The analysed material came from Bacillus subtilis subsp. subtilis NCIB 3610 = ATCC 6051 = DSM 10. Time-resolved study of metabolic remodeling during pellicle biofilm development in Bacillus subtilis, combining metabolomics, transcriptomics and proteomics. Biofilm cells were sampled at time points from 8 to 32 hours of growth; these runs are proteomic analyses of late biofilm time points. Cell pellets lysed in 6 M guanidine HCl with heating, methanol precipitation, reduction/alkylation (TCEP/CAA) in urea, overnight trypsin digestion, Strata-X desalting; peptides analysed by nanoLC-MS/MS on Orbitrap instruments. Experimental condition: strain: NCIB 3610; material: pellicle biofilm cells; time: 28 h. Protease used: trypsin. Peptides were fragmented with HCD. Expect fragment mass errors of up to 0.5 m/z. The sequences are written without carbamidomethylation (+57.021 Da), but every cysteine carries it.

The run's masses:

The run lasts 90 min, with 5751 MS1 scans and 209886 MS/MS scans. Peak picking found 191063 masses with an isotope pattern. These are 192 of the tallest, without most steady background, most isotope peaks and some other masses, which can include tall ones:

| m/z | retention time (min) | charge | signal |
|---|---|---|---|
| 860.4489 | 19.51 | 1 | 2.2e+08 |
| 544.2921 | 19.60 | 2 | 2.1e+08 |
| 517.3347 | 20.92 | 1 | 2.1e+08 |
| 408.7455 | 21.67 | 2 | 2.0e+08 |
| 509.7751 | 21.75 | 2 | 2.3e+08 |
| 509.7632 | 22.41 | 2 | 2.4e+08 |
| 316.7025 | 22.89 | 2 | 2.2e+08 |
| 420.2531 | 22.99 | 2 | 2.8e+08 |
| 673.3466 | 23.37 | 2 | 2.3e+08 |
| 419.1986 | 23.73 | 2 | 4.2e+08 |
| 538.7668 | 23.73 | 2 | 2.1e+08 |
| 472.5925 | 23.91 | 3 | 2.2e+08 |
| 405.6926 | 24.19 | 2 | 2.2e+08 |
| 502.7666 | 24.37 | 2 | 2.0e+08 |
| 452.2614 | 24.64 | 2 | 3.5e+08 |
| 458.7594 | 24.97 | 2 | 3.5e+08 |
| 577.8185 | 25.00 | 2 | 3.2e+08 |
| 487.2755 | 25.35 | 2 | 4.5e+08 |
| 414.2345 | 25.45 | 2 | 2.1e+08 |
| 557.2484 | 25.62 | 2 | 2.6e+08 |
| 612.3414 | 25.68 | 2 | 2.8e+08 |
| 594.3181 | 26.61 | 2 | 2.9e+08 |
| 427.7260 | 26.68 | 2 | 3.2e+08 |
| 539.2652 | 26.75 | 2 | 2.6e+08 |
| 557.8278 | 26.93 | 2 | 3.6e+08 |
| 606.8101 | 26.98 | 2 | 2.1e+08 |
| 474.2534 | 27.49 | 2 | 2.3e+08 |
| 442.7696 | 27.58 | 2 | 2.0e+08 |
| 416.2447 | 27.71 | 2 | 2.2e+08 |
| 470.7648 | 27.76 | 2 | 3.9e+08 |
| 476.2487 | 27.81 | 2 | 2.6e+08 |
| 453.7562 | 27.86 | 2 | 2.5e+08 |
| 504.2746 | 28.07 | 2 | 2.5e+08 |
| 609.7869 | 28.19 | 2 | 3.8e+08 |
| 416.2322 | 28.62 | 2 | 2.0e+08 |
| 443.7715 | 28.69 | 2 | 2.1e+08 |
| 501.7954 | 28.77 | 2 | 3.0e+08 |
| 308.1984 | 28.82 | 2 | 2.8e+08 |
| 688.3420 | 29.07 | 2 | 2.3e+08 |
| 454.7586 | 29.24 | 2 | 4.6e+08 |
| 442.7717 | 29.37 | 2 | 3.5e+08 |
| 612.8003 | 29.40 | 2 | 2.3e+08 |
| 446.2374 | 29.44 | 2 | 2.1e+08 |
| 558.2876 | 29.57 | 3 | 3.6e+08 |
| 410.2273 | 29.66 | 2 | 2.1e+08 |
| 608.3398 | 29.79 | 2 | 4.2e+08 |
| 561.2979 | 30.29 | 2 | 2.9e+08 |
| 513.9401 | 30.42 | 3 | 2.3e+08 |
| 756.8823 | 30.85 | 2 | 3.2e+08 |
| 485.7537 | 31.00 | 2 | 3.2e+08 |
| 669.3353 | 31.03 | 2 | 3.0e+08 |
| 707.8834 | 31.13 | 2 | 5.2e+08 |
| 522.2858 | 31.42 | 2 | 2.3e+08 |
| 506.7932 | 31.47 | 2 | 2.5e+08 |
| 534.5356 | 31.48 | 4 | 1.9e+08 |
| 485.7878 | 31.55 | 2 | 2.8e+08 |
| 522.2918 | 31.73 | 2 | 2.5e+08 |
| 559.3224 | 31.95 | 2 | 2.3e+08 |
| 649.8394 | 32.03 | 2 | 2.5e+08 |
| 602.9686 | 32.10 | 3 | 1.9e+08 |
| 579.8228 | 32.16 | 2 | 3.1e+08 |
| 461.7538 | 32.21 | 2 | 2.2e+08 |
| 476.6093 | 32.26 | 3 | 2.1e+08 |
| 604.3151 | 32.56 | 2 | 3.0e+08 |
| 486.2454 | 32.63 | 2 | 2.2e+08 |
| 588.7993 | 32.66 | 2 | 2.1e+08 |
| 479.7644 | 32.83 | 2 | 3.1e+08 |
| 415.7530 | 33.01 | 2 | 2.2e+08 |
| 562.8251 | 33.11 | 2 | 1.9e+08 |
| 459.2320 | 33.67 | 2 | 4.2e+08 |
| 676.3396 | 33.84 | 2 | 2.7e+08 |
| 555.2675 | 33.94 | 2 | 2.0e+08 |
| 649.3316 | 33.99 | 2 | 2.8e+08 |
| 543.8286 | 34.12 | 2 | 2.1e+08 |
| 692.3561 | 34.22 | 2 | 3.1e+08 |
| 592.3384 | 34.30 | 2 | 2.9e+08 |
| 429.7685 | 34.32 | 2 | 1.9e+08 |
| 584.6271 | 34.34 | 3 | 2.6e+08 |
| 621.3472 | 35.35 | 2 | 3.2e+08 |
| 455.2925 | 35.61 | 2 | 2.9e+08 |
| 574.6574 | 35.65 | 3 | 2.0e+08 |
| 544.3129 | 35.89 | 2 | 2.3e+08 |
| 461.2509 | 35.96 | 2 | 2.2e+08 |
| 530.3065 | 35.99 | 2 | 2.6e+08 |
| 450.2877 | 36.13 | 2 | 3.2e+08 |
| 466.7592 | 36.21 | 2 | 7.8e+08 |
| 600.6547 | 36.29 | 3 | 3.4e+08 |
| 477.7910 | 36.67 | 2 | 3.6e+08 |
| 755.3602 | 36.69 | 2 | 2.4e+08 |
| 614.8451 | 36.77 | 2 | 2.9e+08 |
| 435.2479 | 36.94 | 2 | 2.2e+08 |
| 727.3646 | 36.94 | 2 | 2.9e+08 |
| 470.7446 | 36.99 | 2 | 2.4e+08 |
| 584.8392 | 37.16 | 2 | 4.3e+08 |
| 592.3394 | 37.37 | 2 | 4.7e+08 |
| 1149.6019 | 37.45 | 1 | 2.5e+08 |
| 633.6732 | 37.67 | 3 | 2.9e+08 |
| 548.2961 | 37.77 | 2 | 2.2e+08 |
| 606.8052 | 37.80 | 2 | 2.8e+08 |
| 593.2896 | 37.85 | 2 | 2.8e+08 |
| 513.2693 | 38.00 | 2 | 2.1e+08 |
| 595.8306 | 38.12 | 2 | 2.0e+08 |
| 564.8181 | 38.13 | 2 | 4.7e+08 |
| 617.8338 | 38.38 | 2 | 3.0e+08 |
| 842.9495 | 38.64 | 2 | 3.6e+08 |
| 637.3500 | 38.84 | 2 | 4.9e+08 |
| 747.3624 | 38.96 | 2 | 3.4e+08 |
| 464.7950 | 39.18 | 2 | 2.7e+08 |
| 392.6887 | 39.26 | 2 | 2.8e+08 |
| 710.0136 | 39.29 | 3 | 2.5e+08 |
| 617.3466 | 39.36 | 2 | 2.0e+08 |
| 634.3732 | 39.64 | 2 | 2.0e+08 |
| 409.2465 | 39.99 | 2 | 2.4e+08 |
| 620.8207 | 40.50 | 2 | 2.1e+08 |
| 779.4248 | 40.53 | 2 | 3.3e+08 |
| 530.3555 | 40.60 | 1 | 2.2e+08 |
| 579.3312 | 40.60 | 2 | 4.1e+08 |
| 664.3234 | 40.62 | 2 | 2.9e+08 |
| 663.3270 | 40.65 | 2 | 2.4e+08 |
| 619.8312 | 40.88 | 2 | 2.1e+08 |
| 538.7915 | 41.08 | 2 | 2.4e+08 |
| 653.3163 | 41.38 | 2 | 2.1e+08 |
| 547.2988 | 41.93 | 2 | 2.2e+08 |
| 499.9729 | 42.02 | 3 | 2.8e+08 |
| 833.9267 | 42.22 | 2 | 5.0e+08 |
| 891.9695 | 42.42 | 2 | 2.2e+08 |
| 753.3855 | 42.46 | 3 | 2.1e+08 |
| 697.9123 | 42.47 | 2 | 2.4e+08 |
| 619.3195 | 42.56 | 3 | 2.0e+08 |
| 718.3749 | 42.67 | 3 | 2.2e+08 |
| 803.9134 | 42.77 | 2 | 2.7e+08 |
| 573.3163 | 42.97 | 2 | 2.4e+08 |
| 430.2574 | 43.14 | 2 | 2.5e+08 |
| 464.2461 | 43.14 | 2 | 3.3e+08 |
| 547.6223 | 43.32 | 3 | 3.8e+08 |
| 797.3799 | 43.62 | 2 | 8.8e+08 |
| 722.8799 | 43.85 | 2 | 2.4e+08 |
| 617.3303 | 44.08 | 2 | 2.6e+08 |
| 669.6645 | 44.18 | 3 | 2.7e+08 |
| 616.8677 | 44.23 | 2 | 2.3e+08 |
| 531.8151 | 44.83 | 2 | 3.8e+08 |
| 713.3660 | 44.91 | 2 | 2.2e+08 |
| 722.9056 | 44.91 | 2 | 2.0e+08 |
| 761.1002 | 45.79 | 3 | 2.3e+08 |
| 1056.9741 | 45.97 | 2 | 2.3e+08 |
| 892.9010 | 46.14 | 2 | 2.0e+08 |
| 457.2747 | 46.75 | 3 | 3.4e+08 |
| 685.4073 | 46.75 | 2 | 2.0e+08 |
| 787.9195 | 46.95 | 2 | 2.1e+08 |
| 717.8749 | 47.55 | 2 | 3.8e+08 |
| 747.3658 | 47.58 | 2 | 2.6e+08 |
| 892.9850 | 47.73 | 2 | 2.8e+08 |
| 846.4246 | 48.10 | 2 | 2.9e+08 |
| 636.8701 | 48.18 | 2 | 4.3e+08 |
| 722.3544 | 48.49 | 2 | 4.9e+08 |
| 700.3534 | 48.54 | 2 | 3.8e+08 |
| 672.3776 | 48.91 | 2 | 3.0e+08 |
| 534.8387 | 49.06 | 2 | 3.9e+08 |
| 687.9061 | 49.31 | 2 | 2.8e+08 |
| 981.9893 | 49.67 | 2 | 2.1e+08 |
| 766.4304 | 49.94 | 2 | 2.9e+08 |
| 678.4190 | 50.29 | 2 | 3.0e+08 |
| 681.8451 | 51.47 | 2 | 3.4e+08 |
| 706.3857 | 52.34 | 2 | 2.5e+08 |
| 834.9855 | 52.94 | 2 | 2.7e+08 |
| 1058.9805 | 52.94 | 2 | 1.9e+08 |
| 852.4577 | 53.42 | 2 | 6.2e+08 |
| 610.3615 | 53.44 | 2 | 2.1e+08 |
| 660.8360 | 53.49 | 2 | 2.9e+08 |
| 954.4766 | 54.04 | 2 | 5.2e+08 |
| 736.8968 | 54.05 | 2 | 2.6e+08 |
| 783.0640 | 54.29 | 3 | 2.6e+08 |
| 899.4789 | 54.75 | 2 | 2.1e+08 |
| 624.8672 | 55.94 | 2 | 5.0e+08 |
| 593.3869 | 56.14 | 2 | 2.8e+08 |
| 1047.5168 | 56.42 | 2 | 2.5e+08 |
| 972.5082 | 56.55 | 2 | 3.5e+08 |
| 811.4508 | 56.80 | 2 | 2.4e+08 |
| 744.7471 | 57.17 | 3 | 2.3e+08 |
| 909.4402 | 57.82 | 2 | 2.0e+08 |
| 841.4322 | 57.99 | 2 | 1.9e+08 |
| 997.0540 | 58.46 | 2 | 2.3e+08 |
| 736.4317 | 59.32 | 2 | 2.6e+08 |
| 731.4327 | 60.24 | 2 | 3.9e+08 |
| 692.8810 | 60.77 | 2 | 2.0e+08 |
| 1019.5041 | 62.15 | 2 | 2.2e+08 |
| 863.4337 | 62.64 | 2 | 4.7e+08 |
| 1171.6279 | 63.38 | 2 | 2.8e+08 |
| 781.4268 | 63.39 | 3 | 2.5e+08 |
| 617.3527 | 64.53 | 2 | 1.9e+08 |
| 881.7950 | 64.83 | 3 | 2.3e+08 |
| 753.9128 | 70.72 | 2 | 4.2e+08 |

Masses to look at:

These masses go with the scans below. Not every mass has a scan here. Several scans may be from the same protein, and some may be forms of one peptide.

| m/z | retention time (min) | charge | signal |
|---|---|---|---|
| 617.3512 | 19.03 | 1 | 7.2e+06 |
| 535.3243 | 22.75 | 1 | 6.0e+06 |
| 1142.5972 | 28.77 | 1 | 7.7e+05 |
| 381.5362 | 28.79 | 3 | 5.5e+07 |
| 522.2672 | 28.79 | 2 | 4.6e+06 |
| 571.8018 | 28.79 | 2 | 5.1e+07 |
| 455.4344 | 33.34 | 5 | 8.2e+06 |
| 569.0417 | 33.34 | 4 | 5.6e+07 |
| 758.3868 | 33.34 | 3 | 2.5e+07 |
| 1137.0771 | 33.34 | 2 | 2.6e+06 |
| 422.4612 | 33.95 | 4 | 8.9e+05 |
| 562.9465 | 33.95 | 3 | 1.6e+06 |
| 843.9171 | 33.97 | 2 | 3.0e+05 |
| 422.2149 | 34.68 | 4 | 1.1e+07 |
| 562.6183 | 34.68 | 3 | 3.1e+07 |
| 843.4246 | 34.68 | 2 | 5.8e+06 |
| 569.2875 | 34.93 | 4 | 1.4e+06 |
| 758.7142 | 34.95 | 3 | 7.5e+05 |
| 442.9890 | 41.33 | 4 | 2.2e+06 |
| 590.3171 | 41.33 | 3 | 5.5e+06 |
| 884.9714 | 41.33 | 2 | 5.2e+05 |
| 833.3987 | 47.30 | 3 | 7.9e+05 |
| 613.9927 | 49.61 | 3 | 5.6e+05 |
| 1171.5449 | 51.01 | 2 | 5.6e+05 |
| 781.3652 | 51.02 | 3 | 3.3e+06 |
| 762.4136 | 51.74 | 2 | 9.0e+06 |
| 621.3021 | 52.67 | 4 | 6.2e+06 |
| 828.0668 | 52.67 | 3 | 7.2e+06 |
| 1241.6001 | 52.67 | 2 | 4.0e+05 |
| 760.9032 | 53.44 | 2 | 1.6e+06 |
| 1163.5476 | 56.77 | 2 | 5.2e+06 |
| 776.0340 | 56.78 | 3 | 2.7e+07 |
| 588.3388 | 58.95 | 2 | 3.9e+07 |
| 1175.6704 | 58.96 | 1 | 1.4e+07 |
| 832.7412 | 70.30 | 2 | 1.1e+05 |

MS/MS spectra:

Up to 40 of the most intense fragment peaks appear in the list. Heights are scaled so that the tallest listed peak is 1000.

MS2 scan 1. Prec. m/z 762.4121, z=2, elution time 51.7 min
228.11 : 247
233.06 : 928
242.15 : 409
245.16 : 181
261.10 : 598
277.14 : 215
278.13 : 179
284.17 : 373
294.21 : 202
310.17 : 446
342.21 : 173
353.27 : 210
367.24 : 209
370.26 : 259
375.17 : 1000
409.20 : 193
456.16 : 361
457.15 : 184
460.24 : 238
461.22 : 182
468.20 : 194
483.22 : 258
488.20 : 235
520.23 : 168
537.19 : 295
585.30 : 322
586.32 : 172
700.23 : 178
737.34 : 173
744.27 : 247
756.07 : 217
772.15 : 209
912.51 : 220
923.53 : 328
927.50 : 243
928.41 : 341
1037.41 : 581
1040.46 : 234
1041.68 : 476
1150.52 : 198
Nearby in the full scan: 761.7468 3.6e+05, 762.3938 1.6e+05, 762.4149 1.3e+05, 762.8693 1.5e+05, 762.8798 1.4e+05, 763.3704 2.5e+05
Peptide matches: no confident match

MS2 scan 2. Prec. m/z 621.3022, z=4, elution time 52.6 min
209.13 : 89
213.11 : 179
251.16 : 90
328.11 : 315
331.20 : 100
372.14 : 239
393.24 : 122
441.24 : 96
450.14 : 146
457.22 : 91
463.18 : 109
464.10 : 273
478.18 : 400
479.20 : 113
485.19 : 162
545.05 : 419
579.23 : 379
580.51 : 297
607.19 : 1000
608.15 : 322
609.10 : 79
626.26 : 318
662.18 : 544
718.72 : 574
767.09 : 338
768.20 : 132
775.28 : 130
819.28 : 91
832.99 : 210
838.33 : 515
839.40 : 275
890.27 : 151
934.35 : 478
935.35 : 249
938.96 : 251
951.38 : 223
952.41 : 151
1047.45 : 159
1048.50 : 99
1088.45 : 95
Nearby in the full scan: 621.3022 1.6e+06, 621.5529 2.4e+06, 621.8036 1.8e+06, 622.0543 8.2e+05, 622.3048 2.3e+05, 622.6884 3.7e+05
Peptide matches: {"RSSFEPDDLIYAHIAGMDAFAR": "99%"}
Source protein: Xylose isomerase (xylA, P0CI80)
Explained peaks: 393.24 y3 +FAR, 464.10 y4 +A, 579.23 y5 +D, 838.33 y8 +AGM, 951.38 y9 +I, 1088.45 y10 +H, 545.05 y10^2, 580.51 y11^2 +A, 718.72 y13^2 +IY, 890.27 y16^2 +DDL, 626.26 y17^3 +P, 331.20 b3 +RSS, 478.18 b4 +F, 607.19 b5 +E, 819.28 b7 +PD, 934.35 b8 +D, 1047.45 b9 +L, 450.14 a4, 662.18 b11^2 or y12^2, 479.20 b4 isotope, 608.15 b5 isotope, 839.40 y8 isotope, 935.35 b8 isotope, 1048.50 b9 isotope

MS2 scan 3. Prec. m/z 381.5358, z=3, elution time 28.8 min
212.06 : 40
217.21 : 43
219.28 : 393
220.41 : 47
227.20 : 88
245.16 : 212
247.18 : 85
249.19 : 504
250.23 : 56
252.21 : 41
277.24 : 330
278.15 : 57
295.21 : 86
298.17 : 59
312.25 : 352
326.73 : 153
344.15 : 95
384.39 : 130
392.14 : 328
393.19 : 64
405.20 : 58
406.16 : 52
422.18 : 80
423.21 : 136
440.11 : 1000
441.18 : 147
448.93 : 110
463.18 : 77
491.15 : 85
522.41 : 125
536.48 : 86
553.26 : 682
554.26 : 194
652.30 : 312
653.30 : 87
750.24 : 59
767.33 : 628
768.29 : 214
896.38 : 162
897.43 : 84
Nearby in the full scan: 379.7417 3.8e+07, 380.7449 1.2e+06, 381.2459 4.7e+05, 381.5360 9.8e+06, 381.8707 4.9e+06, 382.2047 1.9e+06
Peptide matches: {"VFEDVIQHR": "99%"}
Source protein: Xylose isomerase (xylA, P0CI80)
Explained peaks: 312.25 y2 +HR, 440.11 y3 +Q, 553.26 y4 +I, 277.24 y4^2, 652.30 y5 +V, 326.73 y5^2, 767.33 y6 +D, 384.39 y6^2, 896.38 y7 +E, 448.93 y7^2, 522.41 y8^2 +F, 247.18 b2 +VF, 491.15 b4 +ED, 422.18 y3-H2O, 423.21 y3-NH3, 750.24 y6-NH3, 441.18 y3 isotope, 554.26 y4 isotope, 653.30 y5 isotope, 768.29 y6 isotope, 897.43 y7 isotope

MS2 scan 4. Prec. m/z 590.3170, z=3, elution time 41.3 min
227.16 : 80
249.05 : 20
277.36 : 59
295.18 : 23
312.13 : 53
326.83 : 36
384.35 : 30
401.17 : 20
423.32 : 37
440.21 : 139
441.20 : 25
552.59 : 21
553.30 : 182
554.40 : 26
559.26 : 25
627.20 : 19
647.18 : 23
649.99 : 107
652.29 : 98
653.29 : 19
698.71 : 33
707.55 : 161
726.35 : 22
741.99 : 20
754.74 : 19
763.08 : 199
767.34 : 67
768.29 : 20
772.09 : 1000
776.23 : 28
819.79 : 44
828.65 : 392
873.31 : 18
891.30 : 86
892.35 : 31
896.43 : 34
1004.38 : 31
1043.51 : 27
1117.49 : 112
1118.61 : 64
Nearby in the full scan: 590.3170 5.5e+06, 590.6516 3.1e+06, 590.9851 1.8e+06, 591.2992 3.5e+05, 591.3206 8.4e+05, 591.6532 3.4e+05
Compared with scan 3, this peptide measures about 626.34 Da heavier. Recurring here: that scan's y3, y4, y4^2, y5, y5^2, y6, y6^2 and y7. Moved by the same mass: that scan's b4 to 1117.49 (b9 here).
Peptide matches: {"LIEDRVFEDVIQHR": "99%"}
Source protein: Xylose isomerase (xylA, P0CI80)
Explained peaks: 312.13 y2 +HR, 440.21 y3 +Q, 553.30 y4 +I, 277.36 y4^2, 652.29 y5 +V, 326.83 y5^2, 767.34 y6 +D, 384.35 y6^2, 896.43 y7 +E, 1043.51 y8 +F, 649.99 y10^2 +RV, 707.55 y11^2 +D, 772.09 y12^2 +E, 828.65 y13^2 +I, 227.16 b2 +LI, 726.35 b6, 1117.49 b9 +FED, 559.26 b9^2, 295.18 y2-NH3, 763.08 y12-H2O^2, 441.20 y3 isotope, 554.40 y4 isotope, 653.29 y5 isotope, 768.29 y6 isotope, 1118.61 b9 isotope

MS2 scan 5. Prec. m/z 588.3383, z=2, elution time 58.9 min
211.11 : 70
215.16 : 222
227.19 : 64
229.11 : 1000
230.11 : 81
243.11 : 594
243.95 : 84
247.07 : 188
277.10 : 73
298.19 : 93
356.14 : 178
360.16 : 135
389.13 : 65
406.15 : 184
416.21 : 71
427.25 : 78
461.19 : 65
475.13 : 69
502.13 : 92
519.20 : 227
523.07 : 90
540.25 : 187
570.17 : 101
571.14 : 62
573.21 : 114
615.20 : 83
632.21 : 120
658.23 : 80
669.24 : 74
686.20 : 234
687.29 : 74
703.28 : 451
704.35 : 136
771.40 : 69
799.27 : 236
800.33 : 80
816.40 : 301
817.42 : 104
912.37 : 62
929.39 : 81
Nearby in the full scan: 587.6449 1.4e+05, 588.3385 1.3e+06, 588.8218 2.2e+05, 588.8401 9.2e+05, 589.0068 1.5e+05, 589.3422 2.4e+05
Peptide matches: {"AILNQYILEV": "99%"}
Source protein: Xylose isomerase (xylA, P0CI80)
Explained peaks: 247.07 y2 +EV, 360.16 y3 +L, 298.19 b3 +AIL, 540.25 b5 +NQ, 703.28 b6 +Y, 816.40 b7 +I, 929.39 b8 +L, 229.11 y2-H2O, 686.20 b6-NH3, 912.37 b8-NH3, 687.29 b6-NH3 isotope, 704.35 b6 isotope, 817.42 b7 isotope

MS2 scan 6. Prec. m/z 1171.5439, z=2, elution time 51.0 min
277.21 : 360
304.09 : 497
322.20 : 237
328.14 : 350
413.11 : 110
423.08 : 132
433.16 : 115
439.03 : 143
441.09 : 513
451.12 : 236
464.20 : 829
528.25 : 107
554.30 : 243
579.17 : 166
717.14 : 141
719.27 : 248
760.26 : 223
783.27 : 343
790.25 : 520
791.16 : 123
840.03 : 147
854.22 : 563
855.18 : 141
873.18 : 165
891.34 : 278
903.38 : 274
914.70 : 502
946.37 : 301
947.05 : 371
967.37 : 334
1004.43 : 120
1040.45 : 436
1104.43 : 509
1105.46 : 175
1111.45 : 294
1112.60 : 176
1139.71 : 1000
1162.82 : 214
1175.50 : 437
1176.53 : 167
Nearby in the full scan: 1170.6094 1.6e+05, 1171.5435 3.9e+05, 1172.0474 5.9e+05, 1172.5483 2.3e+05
Peptide matches: {"SSFEPDDLIYAHIAGM(+15.99)DAFAR": "99%"}
Source protein: Xylose isomerase (xylA, P0CI80)
Explained peaks: 464.20 y4, 579.17 y5 +D, 783.27 y7 +GM(+15.99), 854.22 y8 +A, 967.37 y9 +I, 1104.43 y10 +H, 1175.50 y11 +A, 946.37 y17^2, 322.20 b3 +SSF, 451.12 b4 +E, 891.34 b8, 1004.43 b9 +I, 304.09 b3-H2O, 433.16 b4-H2O, 760.26 b7-H2O, 423.08 a4, 1162.82 precursor-H2O^2, 855.18 y8 isotope, 1105.46 y10 isotope, 1176.53 y11 isotope

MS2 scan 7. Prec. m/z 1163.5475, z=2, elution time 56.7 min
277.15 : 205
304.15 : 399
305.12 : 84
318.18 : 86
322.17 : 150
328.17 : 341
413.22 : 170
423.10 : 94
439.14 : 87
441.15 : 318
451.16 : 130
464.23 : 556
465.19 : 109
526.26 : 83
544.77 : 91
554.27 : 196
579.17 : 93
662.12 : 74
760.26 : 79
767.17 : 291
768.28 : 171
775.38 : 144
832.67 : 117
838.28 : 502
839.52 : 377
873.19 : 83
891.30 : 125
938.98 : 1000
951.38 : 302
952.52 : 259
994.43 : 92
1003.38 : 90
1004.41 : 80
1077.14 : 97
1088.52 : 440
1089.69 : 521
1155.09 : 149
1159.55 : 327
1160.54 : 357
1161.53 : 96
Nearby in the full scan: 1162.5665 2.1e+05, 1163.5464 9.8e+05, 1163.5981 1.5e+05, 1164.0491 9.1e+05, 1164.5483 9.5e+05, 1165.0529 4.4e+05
Compared with scan 6, the neutral mass is about 15.99 Da lighter. Shared peaks include scan 6's b3, b4, b8, b9, y4 and y5. Shifted by that mass: scan 6's y7 to 767.17, y8 to 838.28, y9 to 951.38, y10 to 1088.52, y11 to 1159.55.
Peptide matches: {"SSFEPDDLIYAHIAGMDAFAR": "99%"}
Source protein: Xylose isomerase (xylA, P0CI80)
Explained peaks: 464.23 y4, 579.17 y5 +D, 767.17 y7 +GM, 838.28 y8 +A, 951.38 y9 +I, 1088.52 y10 +H, 544.77 y10^2, 1159.55 y11 +A, 662.12 y12^2 +Y, 775.38 y14^2 +LI, 832.67 y15^2 +D, 322.17 b3 +SSF, 451.16 b4 +E, 891.30 b8, 1004.41 b9 +I, 304.15 b3-H2O, 760.26 b7-H2O, 873.19 b8-H2O, 423.10 a4, 465.19 y4 isotope, 768.28 y7 isotope

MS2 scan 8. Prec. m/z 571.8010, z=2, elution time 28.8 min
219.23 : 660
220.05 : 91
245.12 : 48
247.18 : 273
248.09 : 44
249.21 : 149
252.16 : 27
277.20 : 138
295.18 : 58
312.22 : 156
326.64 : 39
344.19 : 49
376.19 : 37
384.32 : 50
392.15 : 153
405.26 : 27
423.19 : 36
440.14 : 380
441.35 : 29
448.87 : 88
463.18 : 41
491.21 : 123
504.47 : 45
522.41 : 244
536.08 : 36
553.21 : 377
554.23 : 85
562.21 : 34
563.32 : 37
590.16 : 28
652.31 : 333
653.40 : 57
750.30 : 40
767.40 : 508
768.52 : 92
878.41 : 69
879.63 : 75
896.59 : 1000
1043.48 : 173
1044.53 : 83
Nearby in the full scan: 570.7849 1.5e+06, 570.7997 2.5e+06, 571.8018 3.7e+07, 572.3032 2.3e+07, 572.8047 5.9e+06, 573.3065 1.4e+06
The same neutral mass as scan 3, in a different charge state and at about the same time. The peaks in common include that scan's y4^2, y5, y5^2, y6, y6^2, y7, y7^2 and y8^2.
Peptide matches: {"VFEDVIQHR": "99%"}
Source protein: Xylose isomerase (xylA, P0CI80)
Explained peaks: 312.22 y2 +HR, 440.14 y3 +Q, 553.21 y4 +I, 277.20 y4^2, 652.31 y5 +V, 326.64 y5^2, 767.40 y6 +D, 384.32 y6^2, 896.59 y7 +E, 448.87 y7^2, 1043.48 y8 +F, 522.41 y8^2, 247.18 b2 +VF, 376.19 b3 +E, 491.21 b4 +D, 590.16 b5 +V, 295.18 y2-NH3, 423.19 y3-NH3, 750.30 y6-NH3, 878.41 y7-H2O, 219.23 a2, 463.18 a4, 562.21 a5, 554.23 y4 isotope, 653.40 y5 isotope, 768.52 y6 isotope, 1044.53 y8 isotope

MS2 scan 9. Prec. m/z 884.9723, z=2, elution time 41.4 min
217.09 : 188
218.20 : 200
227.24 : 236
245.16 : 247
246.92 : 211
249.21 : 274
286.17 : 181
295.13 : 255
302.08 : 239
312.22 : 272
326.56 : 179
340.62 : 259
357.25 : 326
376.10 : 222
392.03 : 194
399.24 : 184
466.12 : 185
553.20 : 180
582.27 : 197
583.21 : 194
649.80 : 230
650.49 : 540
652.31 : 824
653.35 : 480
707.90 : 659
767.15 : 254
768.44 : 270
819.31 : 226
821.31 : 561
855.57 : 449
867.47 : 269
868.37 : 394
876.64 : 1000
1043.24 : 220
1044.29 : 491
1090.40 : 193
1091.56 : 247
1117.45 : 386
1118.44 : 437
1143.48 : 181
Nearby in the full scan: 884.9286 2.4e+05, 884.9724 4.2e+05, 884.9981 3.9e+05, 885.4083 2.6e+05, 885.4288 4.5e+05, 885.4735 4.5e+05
The same neutral mass as scan 4, in a different charge state and at about the same time. Shared peaks include scan 4's b2, b9, y2, y4, y5, y6, y8 and y10^2.
Peptide matches: {"LIEDRVFEDVIQHR": "99%"}
Source protein: Xylose isomerase (xylA, P0CI80)
Explained peaks: 312.22 y2 +HR, 553.20 y4 +IQ, 652.31 y5 +V, 767.15 y6 +D, 1043.24 y8 +FE, 649.80 y10^2 +RV, 227.24 b2 +LI, 1117.45 b9, 295.13 y2-NH3

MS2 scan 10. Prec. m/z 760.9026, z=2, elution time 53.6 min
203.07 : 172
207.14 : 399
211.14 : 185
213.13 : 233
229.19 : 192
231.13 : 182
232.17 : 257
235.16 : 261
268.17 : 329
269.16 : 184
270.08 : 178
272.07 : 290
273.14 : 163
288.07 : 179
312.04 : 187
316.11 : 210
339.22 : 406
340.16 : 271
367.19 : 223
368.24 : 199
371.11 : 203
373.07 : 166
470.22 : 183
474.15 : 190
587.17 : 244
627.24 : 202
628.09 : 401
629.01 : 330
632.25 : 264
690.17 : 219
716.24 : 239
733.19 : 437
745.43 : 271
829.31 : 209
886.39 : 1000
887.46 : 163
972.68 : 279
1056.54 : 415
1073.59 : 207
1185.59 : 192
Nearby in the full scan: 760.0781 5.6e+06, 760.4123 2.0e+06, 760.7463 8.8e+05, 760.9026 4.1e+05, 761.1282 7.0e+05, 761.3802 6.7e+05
Peptide matches: {"SFTEGIGLEIIEGR": "99%"}
Source protein: Xylose isomerase (xylA, P0CI80)
Explained peaks: 232.17 y2 +GR, 474.15 y4 +IE, 587.17 y5 +I, 716.24 y6 +E, 829.31 y7 +L, 886.39 y8 +G, 1056.54 y10 +GI, 1185.59 y11 +E, 235.16 b2 +SF, 207.14 a2, 887.46 y8 isotope

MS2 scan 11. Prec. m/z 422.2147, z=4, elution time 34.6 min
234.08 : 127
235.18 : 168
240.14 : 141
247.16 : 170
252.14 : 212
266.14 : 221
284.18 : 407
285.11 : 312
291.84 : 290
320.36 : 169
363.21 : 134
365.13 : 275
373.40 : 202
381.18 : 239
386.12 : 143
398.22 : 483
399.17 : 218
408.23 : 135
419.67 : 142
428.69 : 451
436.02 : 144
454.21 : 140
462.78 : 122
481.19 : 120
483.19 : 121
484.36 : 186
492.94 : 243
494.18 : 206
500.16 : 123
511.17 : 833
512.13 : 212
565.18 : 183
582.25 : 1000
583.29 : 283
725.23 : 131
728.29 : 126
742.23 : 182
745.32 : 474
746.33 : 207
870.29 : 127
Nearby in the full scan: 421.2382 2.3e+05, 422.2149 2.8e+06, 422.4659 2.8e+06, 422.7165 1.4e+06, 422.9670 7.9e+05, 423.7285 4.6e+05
Peptide matches: {"ANFHTLEQYALNHK": "90%"}
Source protein: Xylose isomerase (xylA, P0CI80)
Explained peaks: 284.18 y2 +HK, 398.22 y3 +N, 511.17 y4 +L, 582.25 y5 +A, 745.32 y6 +Y, 373.40 y6^2, 266.14 y2-H2O, 381.18 y3-NH3, 565.18 y5-NH3, 728.29 y6-NH3, 291.84 y5^2 or y7^3, 512.13 y4 isotope, 583.29 y5 isotope, 746.33 y6 isotope

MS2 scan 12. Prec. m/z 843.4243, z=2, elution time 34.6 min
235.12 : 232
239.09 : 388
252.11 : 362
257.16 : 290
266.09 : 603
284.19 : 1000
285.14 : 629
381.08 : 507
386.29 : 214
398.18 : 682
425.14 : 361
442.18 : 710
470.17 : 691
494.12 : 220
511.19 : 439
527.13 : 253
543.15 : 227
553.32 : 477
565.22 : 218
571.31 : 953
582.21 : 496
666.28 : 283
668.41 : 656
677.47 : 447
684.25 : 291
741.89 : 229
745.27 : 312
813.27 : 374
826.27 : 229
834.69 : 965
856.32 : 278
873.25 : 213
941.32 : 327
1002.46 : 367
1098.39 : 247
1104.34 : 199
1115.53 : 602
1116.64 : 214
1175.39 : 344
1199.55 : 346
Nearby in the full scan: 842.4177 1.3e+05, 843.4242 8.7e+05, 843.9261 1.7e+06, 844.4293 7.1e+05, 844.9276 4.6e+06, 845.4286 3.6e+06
The same neutral mass as scan 11, in a different charge state and at about the same time. Shared peaks include scan 11's y2, y3, y4, y5 and y6.
Peptide matches: {"ANFHTLEQYALNHK": "99%"}
Source protein: Xylose isomerase (xylA, P0CI80)
Explained peaks: 284.19 y2 +HK, 398.18 y3 +N, 511.19 y4 +L, 582.21 y5 +A, 745.27 y6 +Y, 873.25 y7 +Q, 1002.46 y8 +E, 1115.53 y9 +L, 677.47 y11^2 +HT, 470.17 b4, 571.31 b5 +T, 684.25 b6 +L, 813.27 b7 +E, 941.32 b8 +Q, 1104.34 b9 +Y, 1175.39 b10 +A, 266.09 y2-H2O, 494.12 y4-NH3, 565.22 y5-NH3, 856.32 y7-NH3, 1098.39 y9-NH3, 741.89 y12-H2O^2, 666.28 b6-H2O, 442.18 a4, 543.15 a5, 834.69 precursor-H2O^2, 1116.64 y9 isotope

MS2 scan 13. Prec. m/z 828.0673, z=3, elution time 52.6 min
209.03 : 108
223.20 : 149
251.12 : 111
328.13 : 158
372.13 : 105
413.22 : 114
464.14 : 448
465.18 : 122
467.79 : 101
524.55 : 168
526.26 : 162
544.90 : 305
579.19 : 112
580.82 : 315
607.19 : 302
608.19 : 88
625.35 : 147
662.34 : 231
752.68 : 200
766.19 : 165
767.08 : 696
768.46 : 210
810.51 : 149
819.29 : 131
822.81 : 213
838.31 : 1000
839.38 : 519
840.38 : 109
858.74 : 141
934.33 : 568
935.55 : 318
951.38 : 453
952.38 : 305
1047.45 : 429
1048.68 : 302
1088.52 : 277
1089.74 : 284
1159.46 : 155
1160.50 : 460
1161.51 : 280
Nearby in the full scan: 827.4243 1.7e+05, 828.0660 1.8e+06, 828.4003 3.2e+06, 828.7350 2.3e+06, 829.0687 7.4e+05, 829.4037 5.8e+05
The same neutral mass as scan 2, in a different charge state and at about the same time. Shared peaks include that scan's b8, b9, y4, y5, y8, y9, y10 and y10^2.
Peptide matches: {"RSSFEPDDLIYAHIAGMDAFAR": "99%"}
Source protein: Xylose isomerase (xylA, P0CI80)
Explained peaks: 464.14 y4, 579.19 y5 +D, 838.31 y8 +AGM, 951.38 y9 +I, 1088.52 y10 +H, 544.90 y10^2, 1159.46 y11 +A, 607.19 b5, 819.29 b7 +PD, 934.33 b8 +D, 467.79 b8^2, 1047.45 b9 +L, 1160.50 b10 +I, 822.81 b14^2, 858.74 b15^2 +A, 465.18 y4 isotope, 608.19 b5 isotope, 839.38 y8 isotope, 1161.51 b10 isotope

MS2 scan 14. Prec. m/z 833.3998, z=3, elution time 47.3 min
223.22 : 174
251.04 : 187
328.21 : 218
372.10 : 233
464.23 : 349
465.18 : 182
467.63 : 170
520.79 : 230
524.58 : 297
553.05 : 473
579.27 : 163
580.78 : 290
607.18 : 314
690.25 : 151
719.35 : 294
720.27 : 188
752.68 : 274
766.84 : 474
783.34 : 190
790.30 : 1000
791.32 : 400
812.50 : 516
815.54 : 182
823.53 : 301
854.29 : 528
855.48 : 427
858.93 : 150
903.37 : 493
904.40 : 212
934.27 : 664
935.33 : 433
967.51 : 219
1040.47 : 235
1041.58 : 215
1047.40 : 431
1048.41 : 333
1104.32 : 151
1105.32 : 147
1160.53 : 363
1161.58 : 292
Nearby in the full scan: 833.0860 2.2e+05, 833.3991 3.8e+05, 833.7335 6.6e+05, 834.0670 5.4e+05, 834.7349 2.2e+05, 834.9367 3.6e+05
Against scan 13, this peptide measures about 16.00 Da heavier. Recurring here: scan 13's b5, b8, b8^2, b9, b10, y4 and y5. Moved by the same mass: that scan's y8 to 854.29, y9 to 967.51, y10 to 1104.32.
Peptide matches: {"RSSFEPDDLIYAHIAGM(+15.99)DAFAR": "90%"}
Source protein: Xylose isomerase (xylA, P0CI80)
Explained peaks: 464.23 y4, 579.27 y5 +D, 854.29 y8 +AGM(+15.99), 967.51 y9 +I, 1104.32 y10 +H, 752.68 y20^3, 607.18 b5, 934.27 b8 +PDD, 467.63 b8^2, 1047.40 b9 +L, 1160.53 b10 +I, 580.78 b10^2, 766.84 b13^2 +YAH, 783.34 y7 or y14^2, 935.33 b8 isotope, 1048.41 b9 isotope, 1161.58 b10 isotope

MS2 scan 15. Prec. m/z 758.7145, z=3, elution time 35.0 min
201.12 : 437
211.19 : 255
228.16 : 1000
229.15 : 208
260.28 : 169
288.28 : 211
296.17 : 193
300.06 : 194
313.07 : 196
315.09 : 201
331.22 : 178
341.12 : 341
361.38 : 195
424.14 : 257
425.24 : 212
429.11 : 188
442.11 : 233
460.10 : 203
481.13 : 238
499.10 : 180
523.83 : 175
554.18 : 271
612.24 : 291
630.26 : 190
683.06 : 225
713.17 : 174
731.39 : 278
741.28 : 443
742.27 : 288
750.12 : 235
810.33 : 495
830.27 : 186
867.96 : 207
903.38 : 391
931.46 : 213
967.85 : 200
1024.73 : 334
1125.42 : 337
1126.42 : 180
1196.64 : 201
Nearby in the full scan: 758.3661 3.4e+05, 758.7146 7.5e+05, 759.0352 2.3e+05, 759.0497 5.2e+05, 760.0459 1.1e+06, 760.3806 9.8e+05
Peptide matches: {"LNLEAN(+0.98)HATLAGHTFEHELR": "85%"}
Source protein: Xylose isomerase (xylA, P0CI80)
Explained peaks: 288.28 y2 +LR, 554.18 y4 +HE, 830.27 y6 +FE, 931.46 y7 +T, 1125.42 y9 +GH, 1196.64 y10 +A, 741.28 y13^2 +ATL, 810.33 y14^2 +H, 903.38 y16^2 +AN(+0.98), 967.85 y17^2 +E, 228.16 b2 +LN, 341.12 b3 +L, 211.19 b2-NH3, 313.07 a3, 683.06 y18^3 or y5, 1126.42 y9 isotope

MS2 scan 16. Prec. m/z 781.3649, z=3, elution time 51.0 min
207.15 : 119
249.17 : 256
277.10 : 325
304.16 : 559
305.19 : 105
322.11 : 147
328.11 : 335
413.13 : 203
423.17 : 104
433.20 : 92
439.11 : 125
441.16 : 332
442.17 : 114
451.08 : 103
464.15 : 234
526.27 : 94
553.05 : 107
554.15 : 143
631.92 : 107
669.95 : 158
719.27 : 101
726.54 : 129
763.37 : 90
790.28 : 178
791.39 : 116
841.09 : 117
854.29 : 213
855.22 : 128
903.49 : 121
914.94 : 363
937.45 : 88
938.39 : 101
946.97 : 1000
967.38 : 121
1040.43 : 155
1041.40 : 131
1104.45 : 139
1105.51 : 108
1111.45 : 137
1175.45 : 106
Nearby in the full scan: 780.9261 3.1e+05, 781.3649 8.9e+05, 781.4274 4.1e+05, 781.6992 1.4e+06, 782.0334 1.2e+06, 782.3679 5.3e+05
Same neutral mass as scan 6, at another charge and at about the same time. The peaks in common include scan 6's b3, b4, y4, y8, y9, y10 and y11.
Peptide matches: {"SSFEPDDLIYAHIAGM(+15.99)DAFAR": "90%"}
Source protein: Xylose isomerase (xylA, P0CI80)
Explained peaks: 464.15 y4, 854.29 y8, 967.38 y9 +I, 1104.45 y10 +H, 553.05 y10^2, 1175.45 y11 +A, 669.95 y12^2 +Y, 726.54 y13^2 +I, 322.11 b3 +SSF, 451.08 b4 +E, 937.45 y17-H2O^2, 855.22 y8 isotope, 1105.51 y10 isotope

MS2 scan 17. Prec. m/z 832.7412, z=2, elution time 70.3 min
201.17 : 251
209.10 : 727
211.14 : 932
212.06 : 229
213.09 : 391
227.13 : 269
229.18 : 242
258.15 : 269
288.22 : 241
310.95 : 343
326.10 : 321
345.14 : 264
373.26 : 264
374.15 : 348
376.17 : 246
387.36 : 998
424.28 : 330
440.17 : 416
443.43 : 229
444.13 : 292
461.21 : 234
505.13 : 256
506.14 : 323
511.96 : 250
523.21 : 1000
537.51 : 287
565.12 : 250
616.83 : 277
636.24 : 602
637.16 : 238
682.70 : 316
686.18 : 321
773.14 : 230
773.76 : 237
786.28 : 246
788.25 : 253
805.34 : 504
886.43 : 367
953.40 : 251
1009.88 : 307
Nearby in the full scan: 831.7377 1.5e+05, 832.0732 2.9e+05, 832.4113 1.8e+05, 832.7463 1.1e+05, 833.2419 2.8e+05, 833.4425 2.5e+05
Peptide matches: unidentified

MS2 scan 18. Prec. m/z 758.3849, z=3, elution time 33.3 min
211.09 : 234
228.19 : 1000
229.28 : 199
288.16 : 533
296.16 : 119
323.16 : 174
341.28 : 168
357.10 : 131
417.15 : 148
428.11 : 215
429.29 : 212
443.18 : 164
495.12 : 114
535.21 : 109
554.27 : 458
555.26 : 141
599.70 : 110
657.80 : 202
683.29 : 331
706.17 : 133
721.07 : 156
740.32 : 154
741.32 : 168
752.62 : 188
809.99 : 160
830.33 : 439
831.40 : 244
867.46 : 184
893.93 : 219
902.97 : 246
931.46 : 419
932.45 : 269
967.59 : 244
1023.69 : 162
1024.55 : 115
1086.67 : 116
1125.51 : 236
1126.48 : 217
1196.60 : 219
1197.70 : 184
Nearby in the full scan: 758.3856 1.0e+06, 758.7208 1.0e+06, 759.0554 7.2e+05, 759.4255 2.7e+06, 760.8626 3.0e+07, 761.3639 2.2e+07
Relative to scan 15, the neutral mass is about 0.99 Da lighter. Shared peaks include scan 15's y2, y4, y6, y7, y9, y10, y13^2 and y14^2.
Peptide matches: {"LNLEANHATLAGHTFEHELR": "99%"}
Source protein: Xylose isomerase (xylA, P0CI80)
Explained peaks: 288.16 y2 +LR, 417.15 y3 +E, 554.27 y4 +H, 683.29 y5 +E, 830.33 y6 +F, 931.46 y7 +T, 1125.51 y9 +GH, 1196.60 y10 +A, 706.17 y12^2 +TL, 741.32 y13^2 +A, 809.99 y14^2 +H, 1023.69 y18^2, 228.19 b2 +LN, 341.28 b3 +L, 211.09 b2-NH3, 323.16 b3-H2O, 752.62 precursor-H2O^3, 555.26 y4 isotope, 831.40 y6 isotope, 932.45 y7 isotope, 1197.70 y10 isotope

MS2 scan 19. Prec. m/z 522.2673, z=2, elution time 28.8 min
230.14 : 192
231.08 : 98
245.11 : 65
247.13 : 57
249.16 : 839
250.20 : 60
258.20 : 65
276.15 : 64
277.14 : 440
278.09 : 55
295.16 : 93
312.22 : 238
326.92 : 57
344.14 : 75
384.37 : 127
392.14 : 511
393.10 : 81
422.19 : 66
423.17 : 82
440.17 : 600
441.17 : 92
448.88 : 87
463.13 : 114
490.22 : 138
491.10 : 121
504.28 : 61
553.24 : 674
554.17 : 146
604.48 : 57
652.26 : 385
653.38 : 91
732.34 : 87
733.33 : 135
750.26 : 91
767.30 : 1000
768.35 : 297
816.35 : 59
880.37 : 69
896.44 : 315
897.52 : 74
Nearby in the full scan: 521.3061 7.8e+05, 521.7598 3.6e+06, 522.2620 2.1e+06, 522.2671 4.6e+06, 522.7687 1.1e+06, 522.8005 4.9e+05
Compared with scan 3, the neutral mass is about 99.07 Da lighter. The two peak together, so the shorter may have broken off the longer in the ion source. Shared peaks include that scan's y3, y4, y5, y5^2, y6, y6^2, y7 and y7^2. Moved by the same mass: that scan's b4 to 392.14 (b3 here).
Peptide matches: {"FEDVIQHR": "99%"}
Source protein: Xylose isomerase (xylA, P0CI80)
Explained peaks: 312.22 y2 +HR, 440.17 y3 +Q, 553.24 y4 +I, 652.26 y5 +V, 326.92 y5^2, 767.30 y6 +D, 384.37 y6^2, 896.44 y7 +E, 448.88 y7^2, 277.14 b2 +FE, 392.14 b3 +D, 604.48 b5 +VI, 732.34 b6 +Q, 295.16 y2-NH3, 422.19 y3-H2O, 423.17 y3-NH3, 750.26 y6-NH3, 249.16 a2, 463.13 a4, 393.10 b3 isotope, 441.17 y3 isotope, 554.17 y4 isotope, 653.38 y5 isotope, 768.35 y6 isotope, 897.52 y7 isotope

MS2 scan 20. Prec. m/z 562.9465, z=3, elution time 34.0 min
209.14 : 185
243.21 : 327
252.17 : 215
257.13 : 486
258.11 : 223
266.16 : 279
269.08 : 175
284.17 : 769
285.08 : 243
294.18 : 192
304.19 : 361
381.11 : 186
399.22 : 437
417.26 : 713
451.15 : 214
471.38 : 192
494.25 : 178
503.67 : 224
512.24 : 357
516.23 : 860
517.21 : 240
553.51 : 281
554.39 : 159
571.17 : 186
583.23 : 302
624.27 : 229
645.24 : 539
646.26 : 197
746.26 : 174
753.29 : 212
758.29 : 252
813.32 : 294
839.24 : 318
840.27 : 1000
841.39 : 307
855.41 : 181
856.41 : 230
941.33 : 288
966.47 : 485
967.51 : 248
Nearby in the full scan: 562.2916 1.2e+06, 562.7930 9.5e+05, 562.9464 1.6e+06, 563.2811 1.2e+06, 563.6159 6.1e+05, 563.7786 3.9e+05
Compared with scan 12, the neutral mass is about 0.98 Da heavier. Shared peaks include that scan's b5, b7, b8 and y2.
Peptide matches: {"ANFHTLEQYALN(+0.98)HK": "98%"}
Source protein: Xylose isomerase (xylA, P0CI80)
Explained peaks: 284.17 y2 +HK, 399.22 y3 +N(+0.98), 512.24 y4 +L, 583.23 y5 +A, 746.26 y6 +Y, 571.17 b5, 813.32 b7 +LE, 941.33 b8 +Q, 471.38 b8^2, 645.24 b11^2 +YAL, 266.16 y2-H2O, 381.11 y3-H2O, 494.25 y4-H2O

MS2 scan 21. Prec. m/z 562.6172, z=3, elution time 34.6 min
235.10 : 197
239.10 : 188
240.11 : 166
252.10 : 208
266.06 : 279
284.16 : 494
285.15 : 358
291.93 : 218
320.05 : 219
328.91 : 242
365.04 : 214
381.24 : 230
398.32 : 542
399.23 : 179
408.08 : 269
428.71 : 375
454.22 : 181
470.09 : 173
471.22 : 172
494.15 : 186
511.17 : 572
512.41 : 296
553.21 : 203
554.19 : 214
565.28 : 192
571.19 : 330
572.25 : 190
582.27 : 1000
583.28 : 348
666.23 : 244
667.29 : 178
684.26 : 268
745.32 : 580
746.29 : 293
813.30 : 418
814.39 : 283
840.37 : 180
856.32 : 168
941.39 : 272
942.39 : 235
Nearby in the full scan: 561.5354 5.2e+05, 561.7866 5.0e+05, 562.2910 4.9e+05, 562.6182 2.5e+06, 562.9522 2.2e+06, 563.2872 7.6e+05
The same neutral mass as scan 11, in a different charge state and at about the same time. The peaks in common include scan 11's y2, y4, y5 and y6.
Peptide matches: {"ANFHTLEQYALNHK": "99%"}
Source protein: Xylose isomerase (xylA, P0CI80)
Explained peaks: 284.16 y2 +HK, 511.17 y4 +LN, 582.27 y5 +A, 745.32 y6 +Y, 470.09 b4, 571.19 b5 +T, 684.26 b6 +L, 813.30 b7 +E, 941.39 b8 +Q, 266.06 y2-H2O, 565.28 y5-NH3, 554.19 b5-NH3, 666.23 b6-H2O, 291.93 y7^3 or y5^2, 398.32 y3 or b7-H2O^2, 553.21 b5-H2O or b9^2, 583.28 y5 isotope, 746.29 y6 isotope, 814.39 b7 isotope

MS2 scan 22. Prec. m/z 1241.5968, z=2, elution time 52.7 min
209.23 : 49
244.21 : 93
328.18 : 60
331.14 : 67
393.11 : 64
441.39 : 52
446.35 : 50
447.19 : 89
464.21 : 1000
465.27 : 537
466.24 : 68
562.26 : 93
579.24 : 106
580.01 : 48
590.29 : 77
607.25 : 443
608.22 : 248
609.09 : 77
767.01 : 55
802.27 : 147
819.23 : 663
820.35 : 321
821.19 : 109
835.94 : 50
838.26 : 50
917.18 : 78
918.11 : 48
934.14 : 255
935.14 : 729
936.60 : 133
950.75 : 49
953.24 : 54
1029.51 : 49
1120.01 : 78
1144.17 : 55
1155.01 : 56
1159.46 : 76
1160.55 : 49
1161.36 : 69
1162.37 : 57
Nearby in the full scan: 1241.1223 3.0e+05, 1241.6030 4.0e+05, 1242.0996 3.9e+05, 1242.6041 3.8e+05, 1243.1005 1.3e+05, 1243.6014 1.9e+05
Same neutral mass as scan 2, at another charge and at about the same time. The peaks in common include scan 2's b3, b5, b7, b8, y3, y4, y5 and y8.
Peptide matches: {"RSSFEPDDLIYAHIAGMDAFAR": "99%"}
Source protein: Xylose isomerase (xylA, P0CI80)
Explained peaks: 393.11 y3 +FAR, 464.21 y4 +A, 579.24 y5 +D, 838.26 y8 +AGM, 1159.46 y11 +AHI, 1120.01 y20^2, 244.21 b2 +RS, 331.14 b3 +S, 607.25 b5 +FE, 819.23 b7 +PD, 934.14 b8 +D, 446.35 y4-H2O, 447.19 y4-NH3, 562.26 y5-NH3, 590.29 b5-NH3, 802.27 b7-NH3, 917.18 b8-NH3, 1029.51 b9-H2O, 820.35 b7 isotope, 918.11 b8-NH3 isotope

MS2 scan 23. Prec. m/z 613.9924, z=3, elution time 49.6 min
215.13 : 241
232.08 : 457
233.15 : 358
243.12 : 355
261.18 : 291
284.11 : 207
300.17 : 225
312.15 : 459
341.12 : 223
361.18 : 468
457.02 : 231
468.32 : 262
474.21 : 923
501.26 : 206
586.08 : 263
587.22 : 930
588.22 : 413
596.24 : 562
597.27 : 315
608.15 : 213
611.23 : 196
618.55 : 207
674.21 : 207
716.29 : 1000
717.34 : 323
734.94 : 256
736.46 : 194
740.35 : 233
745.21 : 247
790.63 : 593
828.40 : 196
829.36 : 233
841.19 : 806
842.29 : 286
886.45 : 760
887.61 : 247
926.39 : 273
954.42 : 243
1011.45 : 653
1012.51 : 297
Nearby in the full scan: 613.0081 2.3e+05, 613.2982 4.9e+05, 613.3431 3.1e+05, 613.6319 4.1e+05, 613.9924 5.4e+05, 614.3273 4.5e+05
Relative to scan 10, the neutral mass is about 319.16 Da heavier. Recurring here: that scan's y2, y4, y5, y6, y7 and y8.
Peptide matches: {"YRSFTEGIGLEIIEGR": "99%"}
Source protein: Xylose isomerase (xylA, P0CI80)
Explained peaks: 232.08 y2 +GR, 361.18 y3 +E, 474.21 y4 +I, 587.22 y5 +I, 716.29 y6 +E, 829.36 y7 +L, 886.45 y8 +G, 841.19 b7, 954.42 b8 +I, 1011.45 b9 +G, 740.35 b13^2, 215.13 y2-NH3, 608.15 precursor-H2O^3, 588.22 y5 isotope, 842.29 b7 isotope, 887.61 y8 isotope, 1012.51 b9 isotope

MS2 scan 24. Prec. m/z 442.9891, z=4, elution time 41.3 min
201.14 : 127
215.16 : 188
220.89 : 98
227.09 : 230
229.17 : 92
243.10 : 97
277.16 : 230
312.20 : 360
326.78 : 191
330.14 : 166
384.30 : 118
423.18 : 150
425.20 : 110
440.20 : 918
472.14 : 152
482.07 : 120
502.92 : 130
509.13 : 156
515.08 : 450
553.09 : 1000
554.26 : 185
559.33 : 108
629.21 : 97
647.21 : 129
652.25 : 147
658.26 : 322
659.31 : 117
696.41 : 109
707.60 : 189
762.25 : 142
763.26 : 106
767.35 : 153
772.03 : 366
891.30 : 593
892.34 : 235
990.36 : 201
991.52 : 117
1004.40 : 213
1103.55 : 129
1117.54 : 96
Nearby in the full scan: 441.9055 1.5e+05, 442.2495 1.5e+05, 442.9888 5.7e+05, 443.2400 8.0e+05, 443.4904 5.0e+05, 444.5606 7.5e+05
The same neutral mass as scan 4, at another charge and at about the same time. The peaks in common include that scan's y4, y4^2, y5, y5^2, y6, y6^2, y11^2 and y12^2.
Peptide matches: {"LIEDRVFEDVIQHR": "99%"}
Source protein: Xylose isomerase (xylA, P0CI80)
Explained peaks: 312.20 y2 +HR, 440.20 y3 +Q, 220.89 y3^2, 553.09 y4 +I, 277.16 y4^2, 652.25 y5 +V, 326.78 y5^2, 767.35 y6 +D, 384.30 y6^2, 707.60 y11^2, 472.14 y11^3, 772.03 y12^2 +E, 515.08 y12^3, 227.09 b2 +LI, 1117.54 b9, 559.33 b9^2, 423.18 y3-NH3, 554.26 y4 isotope

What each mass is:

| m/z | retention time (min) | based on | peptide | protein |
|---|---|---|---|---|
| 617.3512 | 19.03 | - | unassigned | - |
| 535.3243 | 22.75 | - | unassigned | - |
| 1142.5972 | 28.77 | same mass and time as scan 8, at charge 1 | VFEDVIQHR | xylA |
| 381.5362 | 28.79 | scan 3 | VFEDVIQHR | xylA |
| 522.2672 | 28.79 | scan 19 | FEDVIQHR | xylA |
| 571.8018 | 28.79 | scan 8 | VFEDVIQHR | xylA |
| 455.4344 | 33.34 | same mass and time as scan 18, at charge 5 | LNLEANHATLAGHTFEHELR | xylA |
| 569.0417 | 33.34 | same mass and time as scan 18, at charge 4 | LNLEANHATLAGHTFEHELR | xylA |
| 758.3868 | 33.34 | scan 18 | LNLEANHATLAGHTFEHELR | xylA |
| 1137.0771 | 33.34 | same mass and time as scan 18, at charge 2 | LNLEANHATLAGHTFEHELR | xylA |
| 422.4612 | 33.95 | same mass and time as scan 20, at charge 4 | ANFHTLEQYALN(+0.98)HK | xylA |
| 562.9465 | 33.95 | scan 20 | ANFHTLEQYALN(+0.98)HK | xylA |
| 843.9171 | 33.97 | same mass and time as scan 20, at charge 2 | ANFHTLEQYALN(+0.98)HK | xylA |
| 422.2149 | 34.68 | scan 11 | ANFHTLEQYALNHK | xylA |
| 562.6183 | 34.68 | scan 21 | ANFHTLEQYALNHK | xylA |
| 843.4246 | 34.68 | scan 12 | ANFHTLEQYALNHK | xylA |
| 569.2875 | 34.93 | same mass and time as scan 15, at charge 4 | LNLEAN(+0.98)HATLAGHTFEHELR | xylA |
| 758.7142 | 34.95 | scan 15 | LNLEAN(+0.98)HATLAGHTFEHELR | xylA |
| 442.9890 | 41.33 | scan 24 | LIEDRVFEDVIQHR | xylA |
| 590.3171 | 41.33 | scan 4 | LIEDRVFEDVIQHR | xylA |
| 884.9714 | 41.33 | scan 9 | LIEDRVFEDVIQHR | xylA |
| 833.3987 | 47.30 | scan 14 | RSSFEPDDLIYAHIAGM(+15.99)DAFAR | xylA |
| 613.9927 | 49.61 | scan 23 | YRSFTEGIGLEIIEGR | xylA |
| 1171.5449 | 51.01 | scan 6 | SSFEPDDLIYAHIAGM(+15.99)DAFAR | xylA |
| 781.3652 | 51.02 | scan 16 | SSFEPDDLIYAHIAGM(+15.99)DAFAR | xylA |
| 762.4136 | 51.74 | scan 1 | unassigned | - |
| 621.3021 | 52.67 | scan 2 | RSSFEPDDLIYAHIAGMDAFAR | xylA |
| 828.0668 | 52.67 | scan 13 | RSSFEPDDLIYAHIAGMDAFAR | xylA |
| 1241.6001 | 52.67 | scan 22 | RSSFEPDDLIYAHIAGMDAFAR | xylA |
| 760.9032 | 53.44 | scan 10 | SFTEGIGLEIIEGR | xylA |
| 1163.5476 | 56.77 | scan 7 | SSFEPDDLIYAHIAGMDAFAR | xylA |
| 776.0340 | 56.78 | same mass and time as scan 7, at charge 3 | SSFEPDDLIYAHIAGMDAFAR | xylA |
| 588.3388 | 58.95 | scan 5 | AILNQYILEV | xylA |
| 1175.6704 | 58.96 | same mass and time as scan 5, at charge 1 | AILNQYILEV | xylA |
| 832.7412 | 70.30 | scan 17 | unassigned | - |

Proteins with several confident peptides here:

- Scans 2, 3, 4, 5, 6, 7, 8, 9, 10, 11, 12, 13, 14, 15, 16, 18, 19, 20, 21, 22, 23 and 24: 10 peptides of Xylose isomerase (xylA, P0CI80). These scans cover residues 271-290, 350-371, 379-422 and 436-445 of its 445 residues.